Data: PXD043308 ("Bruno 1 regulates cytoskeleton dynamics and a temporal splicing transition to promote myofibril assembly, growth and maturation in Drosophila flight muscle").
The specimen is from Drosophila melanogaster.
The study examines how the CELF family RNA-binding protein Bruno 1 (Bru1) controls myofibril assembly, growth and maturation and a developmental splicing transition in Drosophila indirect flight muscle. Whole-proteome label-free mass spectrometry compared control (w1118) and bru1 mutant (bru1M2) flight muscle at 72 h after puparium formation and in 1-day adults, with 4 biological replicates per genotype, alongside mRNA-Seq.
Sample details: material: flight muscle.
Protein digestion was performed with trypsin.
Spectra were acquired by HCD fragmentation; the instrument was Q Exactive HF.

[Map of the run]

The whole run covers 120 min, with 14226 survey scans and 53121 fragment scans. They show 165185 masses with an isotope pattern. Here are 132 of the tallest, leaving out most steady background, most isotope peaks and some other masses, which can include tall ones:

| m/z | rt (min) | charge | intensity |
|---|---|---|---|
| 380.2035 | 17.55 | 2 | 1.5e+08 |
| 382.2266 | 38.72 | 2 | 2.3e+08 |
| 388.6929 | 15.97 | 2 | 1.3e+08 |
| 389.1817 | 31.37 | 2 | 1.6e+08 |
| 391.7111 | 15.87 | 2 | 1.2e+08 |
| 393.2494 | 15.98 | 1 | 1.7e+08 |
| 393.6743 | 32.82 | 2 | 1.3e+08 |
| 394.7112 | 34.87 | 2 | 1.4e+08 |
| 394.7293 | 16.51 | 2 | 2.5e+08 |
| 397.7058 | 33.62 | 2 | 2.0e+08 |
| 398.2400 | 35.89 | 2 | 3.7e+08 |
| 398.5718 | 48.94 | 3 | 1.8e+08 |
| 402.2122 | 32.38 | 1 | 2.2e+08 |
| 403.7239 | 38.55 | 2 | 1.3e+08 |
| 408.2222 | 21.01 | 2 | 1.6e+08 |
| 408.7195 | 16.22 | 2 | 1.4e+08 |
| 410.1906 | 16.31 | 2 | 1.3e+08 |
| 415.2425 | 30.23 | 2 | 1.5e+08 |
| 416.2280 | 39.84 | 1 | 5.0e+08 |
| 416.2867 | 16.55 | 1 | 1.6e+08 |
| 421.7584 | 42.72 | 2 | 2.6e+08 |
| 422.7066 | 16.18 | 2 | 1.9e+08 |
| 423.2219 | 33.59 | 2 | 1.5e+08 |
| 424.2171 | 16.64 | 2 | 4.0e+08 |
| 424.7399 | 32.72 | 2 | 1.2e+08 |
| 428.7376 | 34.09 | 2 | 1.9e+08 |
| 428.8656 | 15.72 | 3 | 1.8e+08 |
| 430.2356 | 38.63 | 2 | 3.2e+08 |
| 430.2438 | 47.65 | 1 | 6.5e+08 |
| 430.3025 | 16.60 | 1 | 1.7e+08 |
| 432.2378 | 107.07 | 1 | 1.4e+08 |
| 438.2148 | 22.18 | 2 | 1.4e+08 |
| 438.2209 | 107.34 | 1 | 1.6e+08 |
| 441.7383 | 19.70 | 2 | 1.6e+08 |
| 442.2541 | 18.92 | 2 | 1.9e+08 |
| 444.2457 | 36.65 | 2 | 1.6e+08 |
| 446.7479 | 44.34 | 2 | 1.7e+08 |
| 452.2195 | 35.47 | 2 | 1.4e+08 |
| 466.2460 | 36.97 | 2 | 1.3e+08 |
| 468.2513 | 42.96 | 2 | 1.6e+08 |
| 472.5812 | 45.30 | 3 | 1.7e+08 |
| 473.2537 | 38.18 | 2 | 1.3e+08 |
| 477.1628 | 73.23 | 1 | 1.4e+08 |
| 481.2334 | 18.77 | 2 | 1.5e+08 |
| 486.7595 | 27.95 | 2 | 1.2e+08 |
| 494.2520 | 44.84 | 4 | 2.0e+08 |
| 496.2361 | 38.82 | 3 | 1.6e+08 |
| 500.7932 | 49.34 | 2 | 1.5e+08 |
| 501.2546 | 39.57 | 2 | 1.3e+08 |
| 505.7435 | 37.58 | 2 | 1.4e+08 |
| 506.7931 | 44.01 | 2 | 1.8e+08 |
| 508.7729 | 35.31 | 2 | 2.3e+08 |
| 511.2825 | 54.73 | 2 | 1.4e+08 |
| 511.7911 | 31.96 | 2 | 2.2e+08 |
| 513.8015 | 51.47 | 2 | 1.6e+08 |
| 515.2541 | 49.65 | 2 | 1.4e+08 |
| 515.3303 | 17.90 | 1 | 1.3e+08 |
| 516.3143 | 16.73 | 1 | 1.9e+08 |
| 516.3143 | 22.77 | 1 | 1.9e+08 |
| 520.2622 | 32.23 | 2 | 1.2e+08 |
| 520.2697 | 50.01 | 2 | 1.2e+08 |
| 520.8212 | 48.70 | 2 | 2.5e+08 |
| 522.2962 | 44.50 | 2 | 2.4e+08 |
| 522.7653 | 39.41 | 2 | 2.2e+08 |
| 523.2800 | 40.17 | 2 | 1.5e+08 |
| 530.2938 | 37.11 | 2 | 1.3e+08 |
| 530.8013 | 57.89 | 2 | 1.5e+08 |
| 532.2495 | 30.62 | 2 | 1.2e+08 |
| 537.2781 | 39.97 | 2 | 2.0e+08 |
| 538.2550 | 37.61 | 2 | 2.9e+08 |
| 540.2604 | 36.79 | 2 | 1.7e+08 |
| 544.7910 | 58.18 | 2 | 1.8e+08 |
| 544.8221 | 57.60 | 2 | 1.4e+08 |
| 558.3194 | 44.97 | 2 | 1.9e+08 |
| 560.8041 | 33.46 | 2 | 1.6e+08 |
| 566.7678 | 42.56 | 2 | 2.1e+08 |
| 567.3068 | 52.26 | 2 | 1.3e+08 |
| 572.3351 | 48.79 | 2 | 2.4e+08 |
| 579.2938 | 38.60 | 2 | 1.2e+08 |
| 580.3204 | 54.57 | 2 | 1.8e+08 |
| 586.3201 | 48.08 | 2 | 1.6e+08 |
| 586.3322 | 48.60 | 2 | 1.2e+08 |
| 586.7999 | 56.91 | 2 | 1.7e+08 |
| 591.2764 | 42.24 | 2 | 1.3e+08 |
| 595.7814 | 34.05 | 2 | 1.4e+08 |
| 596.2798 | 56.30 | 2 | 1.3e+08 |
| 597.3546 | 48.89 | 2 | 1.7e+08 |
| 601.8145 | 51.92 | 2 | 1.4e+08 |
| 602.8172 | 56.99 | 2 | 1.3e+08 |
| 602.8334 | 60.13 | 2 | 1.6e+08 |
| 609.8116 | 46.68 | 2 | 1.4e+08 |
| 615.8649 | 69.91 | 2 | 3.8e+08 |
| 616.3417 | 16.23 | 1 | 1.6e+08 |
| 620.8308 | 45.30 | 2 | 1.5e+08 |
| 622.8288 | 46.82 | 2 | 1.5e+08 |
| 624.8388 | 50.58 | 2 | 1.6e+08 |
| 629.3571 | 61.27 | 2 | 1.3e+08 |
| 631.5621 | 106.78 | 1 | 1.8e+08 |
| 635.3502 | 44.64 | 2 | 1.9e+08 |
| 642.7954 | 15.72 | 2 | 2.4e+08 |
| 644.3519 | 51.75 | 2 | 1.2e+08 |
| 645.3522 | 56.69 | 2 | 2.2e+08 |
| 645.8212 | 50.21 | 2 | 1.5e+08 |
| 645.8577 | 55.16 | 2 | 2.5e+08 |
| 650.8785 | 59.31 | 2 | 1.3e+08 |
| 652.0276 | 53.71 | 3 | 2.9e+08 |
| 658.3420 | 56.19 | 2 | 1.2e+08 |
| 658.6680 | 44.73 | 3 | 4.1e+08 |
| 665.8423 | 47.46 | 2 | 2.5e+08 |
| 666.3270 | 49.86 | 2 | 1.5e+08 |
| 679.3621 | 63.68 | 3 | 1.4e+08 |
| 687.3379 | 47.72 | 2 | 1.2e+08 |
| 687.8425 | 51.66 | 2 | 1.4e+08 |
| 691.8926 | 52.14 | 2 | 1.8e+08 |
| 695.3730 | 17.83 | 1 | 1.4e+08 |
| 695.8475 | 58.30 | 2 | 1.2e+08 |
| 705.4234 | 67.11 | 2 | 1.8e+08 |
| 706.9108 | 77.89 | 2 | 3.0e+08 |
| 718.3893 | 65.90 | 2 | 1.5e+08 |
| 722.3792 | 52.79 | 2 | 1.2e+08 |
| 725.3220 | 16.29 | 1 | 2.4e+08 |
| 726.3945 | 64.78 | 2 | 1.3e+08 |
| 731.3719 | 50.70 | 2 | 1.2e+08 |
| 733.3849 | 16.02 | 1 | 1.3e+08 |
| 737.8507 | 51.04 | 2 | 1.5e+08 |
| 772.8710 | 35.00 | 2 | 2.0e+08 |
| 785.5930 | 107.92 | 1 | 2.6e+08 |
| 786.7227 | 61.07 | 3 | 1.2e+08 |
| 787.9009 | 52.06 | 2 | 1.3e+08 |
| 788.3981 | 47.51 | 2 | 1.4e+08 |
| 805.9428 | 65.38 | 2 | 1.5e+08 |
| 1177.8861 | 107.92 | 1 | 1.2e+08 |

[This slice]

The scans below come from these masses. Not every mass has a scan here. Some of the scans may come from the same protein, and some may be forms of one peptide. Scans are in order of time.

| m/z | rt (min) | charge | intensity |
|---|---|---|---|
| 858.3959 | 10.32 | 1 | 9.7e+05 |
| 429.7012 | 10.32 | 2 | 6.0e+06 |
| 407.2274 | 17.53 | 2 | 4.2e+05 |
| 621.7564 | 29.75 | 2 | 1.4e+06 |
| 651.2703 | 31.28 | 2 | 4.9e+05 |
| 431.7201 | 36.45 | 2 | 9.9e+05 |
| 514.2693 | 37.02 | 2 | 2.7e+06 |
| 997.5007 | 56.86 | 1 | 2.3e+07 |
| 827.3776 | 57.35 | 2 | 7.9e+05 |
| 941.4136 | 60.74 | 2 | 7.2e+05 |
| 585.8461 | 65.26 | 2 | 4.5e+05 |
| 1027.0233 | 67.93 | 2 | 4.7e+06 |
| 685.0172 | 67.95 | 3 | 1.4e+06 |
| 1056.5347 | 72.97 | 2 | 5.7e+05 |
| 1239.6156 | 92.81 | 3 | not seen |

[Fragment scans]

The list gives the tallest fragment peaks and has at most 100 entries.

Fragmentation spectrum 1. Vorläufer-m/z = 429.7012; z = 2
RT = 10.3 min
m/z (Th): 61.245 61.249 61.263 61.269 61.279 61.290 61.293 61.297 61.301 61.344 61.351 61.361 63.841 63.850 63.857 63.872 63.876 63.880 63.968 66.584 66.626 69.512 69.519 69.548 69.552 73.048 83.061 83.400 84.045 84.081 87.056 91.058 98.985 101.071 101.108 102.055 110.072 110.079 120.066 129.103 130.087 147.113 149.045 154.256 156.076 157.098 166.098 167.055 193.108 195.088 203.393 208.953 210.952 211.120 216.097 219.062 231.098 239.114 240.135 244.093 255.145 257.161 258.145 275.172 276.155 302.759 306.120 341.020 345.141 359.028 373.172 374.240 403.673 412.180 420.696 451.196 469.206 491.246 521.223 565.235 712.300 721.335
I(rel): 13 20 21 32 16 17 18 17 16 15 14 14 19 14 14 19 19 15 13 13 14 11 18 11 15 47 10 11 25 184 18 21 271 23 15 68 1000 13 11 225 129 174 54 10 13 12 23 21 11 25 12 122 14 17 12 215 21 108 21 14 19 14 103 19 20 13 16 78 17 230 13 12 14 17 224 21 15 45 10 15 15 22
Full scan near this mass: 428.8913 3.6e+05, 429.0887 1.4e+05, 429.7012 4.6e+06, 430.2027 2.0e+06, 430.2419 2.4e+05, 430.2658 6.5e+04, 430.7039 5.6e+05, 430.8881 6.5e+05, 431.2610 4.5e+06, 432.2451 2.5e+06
Marked peaks: 147.113 [y1 +K], 276.155 [y2 +E], 491.246 [y4 +TN], 721.335 [y6 +TE], 239.114 [b2 +HT], 469.206 [b4 +ET], 129.103 [y1-H2O], 130.087 [y1-NH3], 258.145 [y2-H2O], 373.172 [y3-NH3], 451.196 [b4-H2O], 565.235 [b5-H2O], 211.120 [a2], 420.696 [precursor-H2O(2+)], 216.097 [int TN], 231.098 [int TE], 244.093 [int NE], 345.141 [int ETN], 84.045 [imm E-H2O], 84.081 [imm K-NH3], 87.056 [imm N], 101.108 [imm K], 102.055 [imm E], 110.072 [imm H]
Best hit: HTETNEK (prob. 99%)

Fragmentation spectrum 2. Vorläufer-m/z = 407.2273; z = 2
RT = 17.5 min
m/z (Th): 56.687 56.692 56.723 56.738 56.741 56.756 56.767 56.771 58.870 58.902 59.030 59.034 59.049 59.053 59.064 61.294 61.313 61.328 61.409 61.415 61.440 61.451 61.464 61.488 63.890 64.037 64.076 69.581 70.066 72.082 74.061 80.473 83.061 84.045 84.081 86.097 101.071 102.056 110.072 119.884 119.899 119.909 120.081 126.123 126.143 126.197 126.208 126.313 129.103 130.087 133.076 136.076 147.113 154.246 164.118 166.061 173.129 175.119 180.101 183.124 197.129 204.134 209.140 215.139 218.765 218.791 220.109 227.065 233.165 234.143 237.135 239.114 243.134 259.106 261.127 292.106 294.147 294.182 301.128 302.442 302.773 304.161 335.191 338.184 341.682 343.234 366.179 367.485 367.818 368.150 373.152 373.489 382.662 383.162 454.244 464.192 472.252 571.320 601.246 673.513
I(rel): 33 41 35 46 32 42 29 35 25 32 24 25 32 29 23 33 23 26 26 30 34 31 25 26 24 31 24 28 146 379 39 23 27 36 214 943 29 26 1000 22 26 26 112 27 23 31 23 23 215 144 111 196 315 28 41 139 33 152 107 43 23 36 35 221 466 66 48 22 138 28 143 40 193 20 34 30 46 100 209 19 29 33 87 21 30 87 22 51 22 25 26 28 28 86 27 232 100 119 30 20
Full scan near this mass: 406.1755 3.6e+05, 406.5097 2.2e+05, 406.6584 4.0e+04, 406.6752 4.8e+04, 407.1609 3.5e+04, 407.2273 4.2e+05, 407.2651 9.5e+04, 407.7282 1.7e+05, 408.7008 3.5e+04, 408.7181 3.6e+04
Marked peaks: 147.113 [y1 +K], 234.143 [y2 +S], 335.191 [y3 +T], 472.252 [y4 +H], 571.320 [y5 +V], 243.134 [b2 +LE], 129.103 [y1-H2O], 130.087 [y1-NH3], 454.244 [y4-H2O], 341.682 [y6-H2O(2+)], 215.139 [a2], 209.140 [int VH-CO], 237.135 [int VH], 239.114 [int HT], 338.184 [int VHT], 366.179 [int EVH], 72.082 [imm V], 74.061 [imm T], 84.045 [imm E-H2O], 84.081 [imm K-NH3], 86.097 [imm L/I], 102.056 [imm E], 110.072 [imm H]
Best hit: LEVHTSK (prob. 95%)

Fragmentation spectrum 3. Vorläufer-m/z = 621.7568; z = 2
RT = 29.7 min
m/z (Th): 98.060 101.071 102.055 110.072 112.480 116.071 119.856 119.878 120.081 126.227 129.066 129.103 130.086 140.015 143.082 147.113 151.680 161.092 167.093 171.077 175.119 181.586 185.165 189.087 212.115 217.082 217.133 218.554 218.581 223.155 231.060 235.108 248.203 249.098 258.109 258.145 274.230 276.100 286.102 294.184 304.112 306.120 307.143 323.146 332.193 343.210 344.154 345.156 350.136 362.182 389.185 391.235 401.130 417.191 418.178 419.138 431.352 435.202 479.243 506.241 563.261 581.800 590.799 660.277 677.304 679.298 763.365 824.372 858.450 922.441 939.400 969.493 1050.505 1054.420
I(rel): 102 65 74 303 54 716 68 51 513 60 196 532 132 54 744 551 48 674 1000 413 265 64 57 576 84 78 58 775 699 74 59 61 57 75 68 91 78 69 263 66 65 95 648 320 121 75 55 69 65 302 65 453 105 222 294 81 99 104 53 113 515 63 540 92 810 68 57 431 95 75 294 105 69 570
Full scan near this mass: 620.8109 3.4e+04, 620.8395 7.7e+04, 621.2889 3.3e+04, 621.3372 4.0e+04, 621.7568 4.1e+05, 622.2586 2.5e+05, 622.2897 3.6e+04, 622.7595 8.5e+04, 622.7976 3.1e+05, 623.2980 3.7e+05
Marked peaks: 147.113 [y1 +K], 307.143 [y2 +C(+57.02)], 435.202 [y3 +Q], 506.241 [y4 +A], 563.261 [y5 +G], 677.304 [y6 +N], 824.372 [y7 +F], 939.400 [y8 +D], 1054.420 [y9 +D], 189.087 [b2 +ST], 304.112 [b3 +D], 419.138 [b4 +D], 129.103 [y1-H2O], 130.086 [y1-NH3], 417.191 [y3-H2O], 418.178 [y3-NH3], 660.277 [y6-NH3], 171.077 [b2-H2O], 286.102 [b3-H2O], 401.130 [b4-H2O], 161.092 [a2], 129.066 [int GA], 217.082 [int TD], 231.060 [int DD], 101.071 [imm Q], 120.081 [imm F]
Best hit: STDDFNGAQC(+57.02)K (prob. 99%)

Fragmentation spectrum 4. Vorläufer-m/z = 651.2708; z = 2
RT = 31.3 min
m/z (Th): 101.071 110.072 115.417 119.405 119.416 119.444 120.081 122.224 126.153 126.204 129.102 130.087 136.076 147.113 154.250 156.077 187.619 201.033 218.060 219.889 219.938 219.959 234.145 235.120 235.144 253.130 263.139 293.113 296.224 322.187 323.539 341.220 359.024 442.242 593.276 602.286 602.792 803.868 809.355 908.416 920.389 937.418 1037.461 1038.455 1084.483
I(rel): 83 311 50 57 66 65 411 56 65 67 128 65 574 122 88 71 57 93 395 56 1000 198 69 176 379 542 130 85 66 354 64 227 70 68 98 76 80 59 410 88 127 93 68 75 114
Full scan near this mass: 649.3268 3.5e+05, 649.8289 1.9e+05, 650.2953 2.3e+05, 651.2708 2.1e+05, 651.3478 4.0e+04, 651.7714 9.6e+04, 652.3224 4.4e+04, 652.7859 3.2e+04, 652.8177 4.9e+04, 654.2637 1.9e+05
Marked peaks: 147.113 [y1 +K], 234.145 [y2 +S], 593.276 [y5 +TEE], 809.355 [y7 +SE], 937.418 [y8 +Q], 1084.483 [y9 +F], 218.060 [b2 +GC(+57.02)], 129.102 [y1-H2O], 130.087 [y1-NH3], 920.389 [y8-NH3], 101.071 [imm Q], 120.081 [imm F]
Best hit: GC(+57.02)FQSETEESK (prob. 99%)

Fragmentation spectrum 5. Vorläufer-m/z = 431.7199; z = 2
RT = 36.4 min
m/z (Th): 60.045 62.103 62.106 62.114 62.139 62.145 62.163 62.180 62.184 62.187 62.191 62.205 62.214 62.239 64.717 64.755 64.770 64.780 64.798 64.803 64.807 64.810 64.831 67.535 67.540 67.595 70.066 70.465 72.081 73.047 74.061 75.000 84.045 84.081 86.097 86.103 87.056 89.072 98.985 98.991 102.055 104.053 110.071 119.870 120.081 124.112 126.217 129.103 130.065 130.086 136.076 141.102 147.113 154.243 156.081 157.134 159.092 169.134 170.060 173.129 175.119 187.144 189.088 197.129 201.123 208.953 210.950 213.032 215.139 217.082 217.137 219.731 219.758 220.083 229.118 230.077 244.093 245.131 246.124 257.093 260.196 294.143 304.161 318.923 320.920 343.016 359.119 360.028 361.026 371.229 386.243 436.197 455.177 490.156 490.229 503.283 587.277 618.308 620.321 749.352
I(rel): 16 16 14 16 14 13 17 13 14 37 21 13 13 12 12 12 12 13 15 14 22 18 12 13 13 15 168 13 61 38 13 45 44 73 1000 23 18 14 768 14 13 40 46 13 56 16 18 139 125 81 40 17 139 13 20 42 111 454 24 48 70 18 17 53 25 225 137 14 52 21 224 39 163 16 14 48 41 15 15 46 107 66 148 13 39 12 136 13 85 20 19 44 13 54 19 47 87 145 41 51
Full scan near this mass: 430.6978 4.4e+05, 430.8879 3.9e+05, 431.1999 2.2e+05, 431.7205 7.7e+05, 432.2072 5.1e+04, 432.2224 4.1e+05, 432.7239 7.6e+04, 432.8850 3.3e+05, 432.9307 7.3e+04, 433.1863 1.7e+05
Marked peaks: 147.113 [y1 +K], 260.196 [y2 +I], 503.283 [y4 +NE], 618.308 [y5 +D], 749.352 [y6 +M], 245.131 [b2 +LM], 129.103 [y1-H2O], 130.086 [y1-NH3], 371.229 [y3-H2O], 217.137 [a2], 359.119 [int DNE], 490.156 [int MDNE], 84.045 [imm E-H2O], 84.081 [imm K-NH3], 86.097 [imm L/I], 87.056 [imm N], 102.055 [imm E], 104.053 [imm M]
Best hit: LMDNEIK (prob. 98%)

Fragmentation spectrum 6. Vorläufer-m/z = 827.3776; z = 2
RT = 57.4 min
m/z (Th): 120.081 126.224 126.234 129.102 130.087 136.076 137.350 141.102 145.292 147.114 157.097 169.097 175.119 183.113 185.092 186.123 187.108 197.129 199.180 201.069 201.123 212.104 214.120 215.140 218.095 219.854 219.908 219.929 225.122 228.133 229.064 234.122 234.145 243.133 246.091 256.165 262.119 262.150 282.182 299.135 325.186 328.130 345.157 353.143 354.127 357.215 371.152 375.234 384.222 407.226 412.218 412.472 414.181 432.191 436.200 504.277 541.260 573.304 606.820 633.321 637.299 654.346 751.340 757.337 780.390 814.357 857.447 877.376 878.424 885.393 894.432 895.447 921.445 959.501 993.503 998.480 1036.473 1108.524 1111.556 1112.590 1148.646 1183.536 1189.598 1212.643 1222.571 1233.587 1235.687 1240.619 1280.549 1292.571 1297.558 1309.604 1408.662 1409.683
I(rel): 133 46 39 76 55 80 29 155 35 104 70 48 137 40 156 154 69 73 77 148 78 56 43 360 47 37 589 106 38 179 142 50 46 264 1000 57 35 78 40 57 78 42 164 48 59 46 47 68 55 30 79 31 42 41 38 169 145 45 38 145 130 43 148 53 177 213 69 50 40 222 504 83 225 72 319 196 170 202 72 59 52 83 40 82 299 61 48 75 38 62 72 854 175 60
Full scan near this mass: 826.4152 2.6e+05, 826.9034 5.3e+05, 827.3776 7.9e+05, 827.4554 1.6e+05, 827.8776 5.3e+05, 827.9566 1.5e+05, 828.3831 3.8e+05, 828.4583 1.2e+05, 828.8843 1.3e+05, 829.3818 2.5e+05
Marked peaks: 175.119 [y1 +R], 262.150 [y2 +S], 375.234 [y3 +L], 504.277 [y4 +E], 633.321 [y5 +E], 780.390 [y6 +F], 894.432 [y7 +N], 993.503 [y8 +V], 1108.524 [y9 +D], 1222.571 [y10 +N], 1309.604 [y11 +S], 1408.662 [y12 +V], 246.091 [b2 +MN], 345.157 [b3 +V], 432.191 [b4 +S], 1292.571 [y11-NH3], 229.064 [b2-NH3], 328.130 [b3-NH3], 414.181 [b4-H2O], 218.095 [a2], 169.097 [int VS-H2O], 183.113 [int LS-H2O], 186.123 [int NV-CO], 187.108 [int VS], 201.123 [int LS], 214.120 [int NV], 215.140 [int EL-CO], 225.122 [int EL-H2O], 234.122 [int NF-CO], 243.133 [int EL], 262.119 [int NF], 120.081 [imm F]
Best hit: MNVSNDVNFEELSR (prob. 99%)
Looks chimeric with: SPNLEILAGGTYSDSK [z=2] - 147.114 [y1], 185.092 [b2], 234.145 [y2], 299.135 [b3], 412.218 [b4], 541.260 [b5], 654.346 [b6], 757.337 [y7], 814.357 [y8], 885.393 [y9], 998.480 [y10], 1111.556 [y11]

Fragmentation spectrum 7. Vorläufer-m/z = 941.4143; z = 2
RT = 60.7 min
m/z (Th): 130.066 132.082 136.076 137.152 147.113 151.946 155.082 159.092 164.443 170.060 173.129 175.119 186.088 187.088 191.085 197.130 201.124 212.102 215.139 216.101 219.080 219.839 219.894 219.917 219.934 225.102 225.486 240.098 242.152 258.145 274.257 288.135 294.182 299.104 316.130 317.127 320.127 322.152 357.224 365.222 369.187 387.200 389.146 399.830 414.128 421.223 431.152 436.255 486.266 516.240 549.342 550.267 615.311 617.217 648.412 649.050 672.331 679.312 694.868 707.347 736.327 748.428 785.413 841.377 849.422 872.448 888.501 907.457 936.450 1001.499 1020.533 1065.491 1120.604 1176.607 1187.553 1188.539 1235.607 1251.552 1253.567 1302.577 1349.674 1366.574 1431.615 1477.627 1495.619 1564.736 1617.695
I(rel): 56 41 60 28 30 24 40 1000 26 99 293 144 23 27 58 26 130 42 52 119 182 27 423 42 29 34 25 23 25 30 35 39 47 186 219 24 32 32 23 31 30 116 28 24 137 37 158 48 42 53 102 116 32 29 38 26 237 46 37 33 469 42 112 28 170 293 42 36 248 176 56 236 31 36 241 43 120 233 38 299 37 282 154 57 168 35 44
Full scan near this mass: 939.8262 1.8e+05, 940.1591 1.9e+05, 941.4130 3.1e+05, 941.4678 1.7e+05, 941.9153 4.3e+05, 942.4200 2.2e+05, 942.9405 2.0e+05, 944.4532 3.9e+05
Marked peaks: 175.119 [y1 +R], 322.152 [y2 +M(+15.99)], 421.223 [y3 +V], 550.267 [y4 +E], 679.312 [y5 +E], 736.327 [y6 +G], 849.422 [y7 +L], 936.450 [y8 +S], 1065.491 [y9 +E], 1251.552 [y11 +GE], 1366.574 [y12 +D], 1495.619 [y13 +E], 201.124 [b2 +SI], 387.200 [b3 +W], 516.240 [b4 +E], 357.224 [y3-CH4SO], 486.266 [y4-CH4SO], 615.311 [y5-CH4SO], 672.331 [y6-CH4SO], 785.413 [y7-CH4SO], 872.448 [y8-CH4SO], 1187.553 [y11-CH4SO], 1302.577 [y12-CH4SO], 1431.615 [y13-CH4SO], 1477.627 [y13-H2O], 1617.695 [y14-CH4SO], 369.187 [b3-H2O], 173.129 [a2], 258.145 [int SLG], 288.135 [int WE-CO], 316.130 [int WE], 159.092 [imm W]
Best hit: SIWEDGEESLGEEVM(+15.99)R (prob. 99%)

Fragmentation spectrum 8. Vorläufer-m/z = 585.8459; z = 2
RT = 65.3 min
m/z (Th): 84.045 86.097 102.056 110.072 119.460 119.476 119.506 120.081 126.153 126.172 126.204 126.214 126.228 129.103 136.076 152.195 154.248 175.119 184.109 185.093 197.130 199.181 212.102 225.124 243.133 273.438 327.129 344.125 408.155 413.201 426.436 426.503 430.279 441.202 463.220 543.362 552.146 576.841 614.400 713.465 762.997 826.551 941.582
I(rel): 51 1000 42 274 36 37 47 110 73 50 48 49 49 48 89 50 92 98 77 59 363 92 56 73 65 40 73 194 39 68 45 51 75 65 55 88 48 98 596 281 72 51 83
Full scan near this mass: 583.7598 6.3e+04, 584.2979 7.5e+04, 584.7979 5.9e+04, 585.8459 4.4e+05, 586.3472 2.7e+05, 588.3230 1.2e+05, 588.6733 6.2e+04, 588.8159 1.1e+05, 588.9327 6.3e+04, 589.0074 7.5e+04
Marked peaks: 175.119 [y1 +R], 430.279 [y4 +LAA], 543.362 [y5 +L], 614.400 [y6 +A], 713.465 [y7 +V], 826.551 [y8 +L], 941.582 [y9 +D], 212.102 [b2-H2O], 327.129 [b3-H2O], 441.202 [b4-NH3], 576.841 [precursor-H2O(2+)], 84.045 [imm Q-NH3], 86.097 [imm L/I]
Best hit: QTDLVALLAAR (prob. 99%)

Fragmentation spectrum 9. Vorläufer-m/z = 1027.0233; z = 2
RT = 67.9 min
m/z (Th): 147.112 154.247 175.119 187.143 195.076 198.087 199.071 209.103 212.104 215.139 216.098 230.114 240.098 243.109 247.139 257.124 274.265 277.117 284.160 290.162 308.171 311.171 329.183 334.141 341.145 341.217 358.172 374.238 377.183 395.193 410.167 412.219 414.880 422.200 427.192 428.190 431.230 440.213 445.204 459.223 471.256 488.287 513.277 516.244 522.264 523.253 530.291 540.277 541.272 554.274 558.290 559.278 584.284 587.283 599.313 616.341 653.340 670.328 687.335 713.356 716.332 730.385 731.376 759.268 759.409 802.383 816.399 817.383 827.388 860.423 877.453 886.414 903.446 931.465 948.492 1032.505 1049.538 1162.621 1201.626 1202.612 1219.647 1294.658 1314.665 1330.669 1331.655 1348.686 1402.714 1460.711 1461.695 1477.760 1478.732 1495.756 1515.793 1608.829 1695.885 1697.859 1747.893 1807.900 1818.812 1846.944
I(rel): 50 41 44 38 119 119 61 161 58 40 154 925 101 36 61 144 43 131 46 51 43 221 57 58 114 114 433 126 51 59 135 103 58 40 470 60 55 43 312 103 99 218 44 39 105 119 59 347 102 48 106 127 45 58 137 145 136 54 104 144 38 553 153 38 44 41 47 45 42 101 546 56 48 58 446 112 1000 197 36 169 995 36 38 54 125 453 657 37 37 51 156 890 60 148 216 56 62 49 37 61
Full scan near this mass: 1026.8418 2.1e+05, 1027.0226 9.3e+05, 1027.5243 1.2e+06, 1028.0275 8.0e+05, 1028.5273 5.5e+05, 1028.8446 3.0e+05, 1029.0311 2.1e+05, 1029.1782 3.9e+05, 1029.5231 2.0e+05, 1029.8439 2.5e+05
Marked peaks: 147.112 [y1 +K], 374.238 [y3 +NL], 488.287 [y4 +N], 616.341 [y5 +Q], 730.385 [y6 +N], 877.453 [y7 +F], 948.492 [y8 +A], 1049.538 [y9 +T], 1162.621 [y10 +I], 1219.647 [y11 +G], 1348.686 [y12 +E], 1495.756 [y13 +F], 1608.829 [y14 +I], 1695.885 [y15 +S], 230.114 [b2 +TQ], 358.172 [b3 +Q], 445.204 [b4 +S], 558.290 [b5 +I], 471.256 [y4-NH3], 599.313 [y5-NH3], 713.356 [y6-NH3], 860.423 [y7-NH3], 931.465 [y8-NH3], 1032.505 [y9-NH3], 1201.626 [y11-H2O], 1202.612 [y11-NH3], 1330.669 [y12-H2O], 1331.655 [y12-NH3], 1478.732 [y13-NH3], 212.104 [b2-H2O], 341.145 [b3-NH3], 427.192 [b4-H2O], 540.277 [b5-H2O], 530.291 [a5], 187.143 [int IT-CO], 198.087 [int QS-H2O], 215.139 [int IT], 216.098 [int QS], 243.109 [int NQ], 257.124 [int QQ], 277.117 [int FE], 311.171 [int QSI-H2O], 329.183 [int QSI], 334.141 [int FEG]
Best hit: TQQSIFEGITAFNQNNLK (prob. 99%)

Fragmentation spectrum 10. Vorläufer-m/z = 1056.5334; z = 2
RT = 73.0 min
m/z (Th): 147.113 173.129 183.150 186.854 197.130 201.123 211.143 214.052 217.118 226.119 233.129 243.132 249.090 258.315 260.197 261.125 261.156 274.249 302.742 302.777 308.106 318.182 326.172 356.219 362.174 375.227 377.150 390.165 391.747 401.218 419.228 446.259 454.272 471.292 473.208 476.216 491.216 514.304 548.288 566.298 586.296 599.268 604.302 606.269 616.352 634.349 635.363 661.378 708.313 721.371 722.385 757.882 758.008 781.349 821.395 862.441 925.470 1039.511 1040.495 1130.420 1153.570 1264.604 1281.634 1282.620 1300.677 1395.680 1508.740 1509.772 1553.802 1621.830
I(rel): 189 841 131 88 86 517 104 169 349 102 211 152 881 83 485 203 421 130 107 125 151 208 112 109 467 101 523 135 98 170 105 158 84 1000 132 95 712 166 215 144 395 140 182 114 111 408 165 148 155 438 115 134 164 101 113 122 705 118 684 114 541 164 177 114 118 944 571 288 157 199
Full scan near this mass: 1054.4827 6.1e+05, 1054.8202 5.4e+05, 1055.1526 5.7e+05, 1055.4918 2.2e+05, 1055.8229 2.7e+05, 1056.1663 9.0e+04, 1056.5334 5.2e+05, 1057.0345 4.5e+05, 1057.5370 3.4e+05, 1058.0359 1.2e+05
Marked peaks: 147.113 [y1 +K], 260.197 [y2 +I], 375.227 [y3 +D], 446.259 [y4 +A], 634.349 [y6 +ST], 721.371 [y7 +S], 925.470 [y9 +GF], 1040.495 [y10 +D], 1153.570 [y11 +L], 1281.634 [y12 +Q], 1395.680 [y13 +N], 1508.740 [y14 +L], 1621.830 [y15 +L], 249.090 [b2 +TM(+15.99)], 362.174 [b3 +L], 491.216 [b4 +E], 604.302 [b5 +L], 1264.604 [y12-NH3], 473.208 [b4-H2O], 586.296 [b5-H2O], 243.132 [int LE], 261.125 [int M(+15.99)L], 356.219 [int LEL]
Best hit: TM(+15.99)LELLNQLDGFSSTADIK (prob. 99%)

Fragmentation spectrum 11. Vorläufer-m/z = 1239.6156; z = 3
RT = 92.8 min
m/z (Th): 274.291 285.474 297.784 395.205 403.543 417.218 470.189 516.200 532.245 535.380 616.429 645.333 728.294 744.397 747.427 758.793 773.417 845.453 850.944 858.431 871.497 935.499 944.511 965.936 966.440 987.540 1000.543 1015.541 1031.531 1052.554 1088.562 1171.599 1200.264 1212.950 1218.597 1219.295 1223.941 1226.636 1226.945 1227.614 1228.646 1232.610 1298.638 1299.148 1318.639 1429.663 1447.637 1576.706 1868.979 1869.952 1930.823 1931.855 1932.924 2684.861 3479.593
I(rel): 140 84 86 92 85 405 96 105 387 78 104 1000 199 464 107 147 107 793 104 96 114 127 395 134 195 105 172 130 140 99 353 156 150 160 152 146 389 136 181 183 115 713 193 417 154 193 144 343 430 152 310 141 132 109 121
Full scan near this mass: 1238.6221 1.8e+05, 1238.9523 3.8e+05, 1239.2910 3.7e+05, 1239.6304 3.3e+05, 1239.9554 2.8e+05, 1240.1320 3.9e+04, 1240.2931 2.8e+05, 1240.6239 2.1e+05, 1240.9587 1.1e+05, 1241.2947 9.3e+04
Marked peaks: 417.218 [y3 +NQR], 532.245 [y4 +D], 645.333 [y5 +L], 744.397 [y6 +V], 845.453 [y7 +T], 944.511 [y8 +V], 1031.531 [y9 +S], 1088.562 [y10 +G], 1318.639 [y12 +DD], 1576.706 [y14 +EE], 965.936 [y17(2+) +PQE], 987.540 [b9], 1429.663 [y13-H2O], 470.189 [int DPQE], 966.440 [y17(2+) isotope]
Best hit: TLPYLVSNVIELLDVDPQEEEDDGSVTVLDNQR isolated at M+2 (prob. 90%)

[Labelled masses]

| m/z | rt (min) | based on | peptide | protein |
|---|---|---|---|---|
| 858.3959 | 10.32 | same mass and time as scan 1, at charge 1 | HTETNEK | MIP21378p (D5AEL7) |
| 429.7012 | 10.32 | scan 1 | HTETNEK | MIP21378p (D5AEL7) |
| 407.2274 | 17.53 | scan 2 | LEVHTSK | ProRS-m |
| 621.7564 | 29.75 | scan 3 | STDDFNGAQC(+57.02)K | Rpt5 |
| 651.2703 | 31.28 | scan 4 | GC(+57.02)FQSETEESK | ProRS-m |
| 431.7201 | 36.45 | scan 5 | LMDNEIK | Rpt5 |
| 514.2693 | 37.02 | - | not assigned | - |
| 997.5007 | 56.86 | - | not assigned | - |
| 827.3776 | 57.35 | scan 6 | MNVSNDVNFEELSR | Rpt5 |
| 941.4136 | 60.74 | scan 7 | SIWEDGEESLGEEVM(+15.99)R | Rpt5 |
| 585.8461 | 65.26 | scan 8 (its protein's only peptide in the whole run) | QTDLVALLAAR | SD08037p (Q960C1) (rests on one peptide) |
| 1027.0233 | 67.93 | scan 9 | TQQSIFEGITAFNQNNLK | MIP21378p (D5AEL7) |
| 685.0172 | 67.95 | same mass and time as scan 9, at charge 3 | TQQSIFEGITAFNQNNLK | MIP21378p (D5AEL7) |
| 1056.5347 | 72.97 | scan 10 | TM(+15.99)LELLNQLDGFSSTADIK | Rpt5 |
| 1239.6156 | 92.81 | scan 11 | TLPYLVSNVIELLDVDPQEEEDDGSVTVLDNQR isolated at M+2 | Rpt5 |

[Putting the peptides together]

- Scans 1 and 9: 2 peptides of MIP21378p (D5AEL7). These scans cover residues 52-76 of its 129 residues.
- Scans 2 and 4: 2 peptides of Probable proline--tRNA ligase, mitochondrial (ProRS-m, Q9VZY9). These scans cover residues 406-412 and 440-450 of its 458 residues.
- Scans 3, 5, 6, 7, 10 and 11: 6 peptides of 26S proteasome regulatory complex subunit p50 (Rpt5, Q9V3V6). These scans cover residues 9-24, 36-42, 74-106, 298-316 and 362-386 of its 428 residues.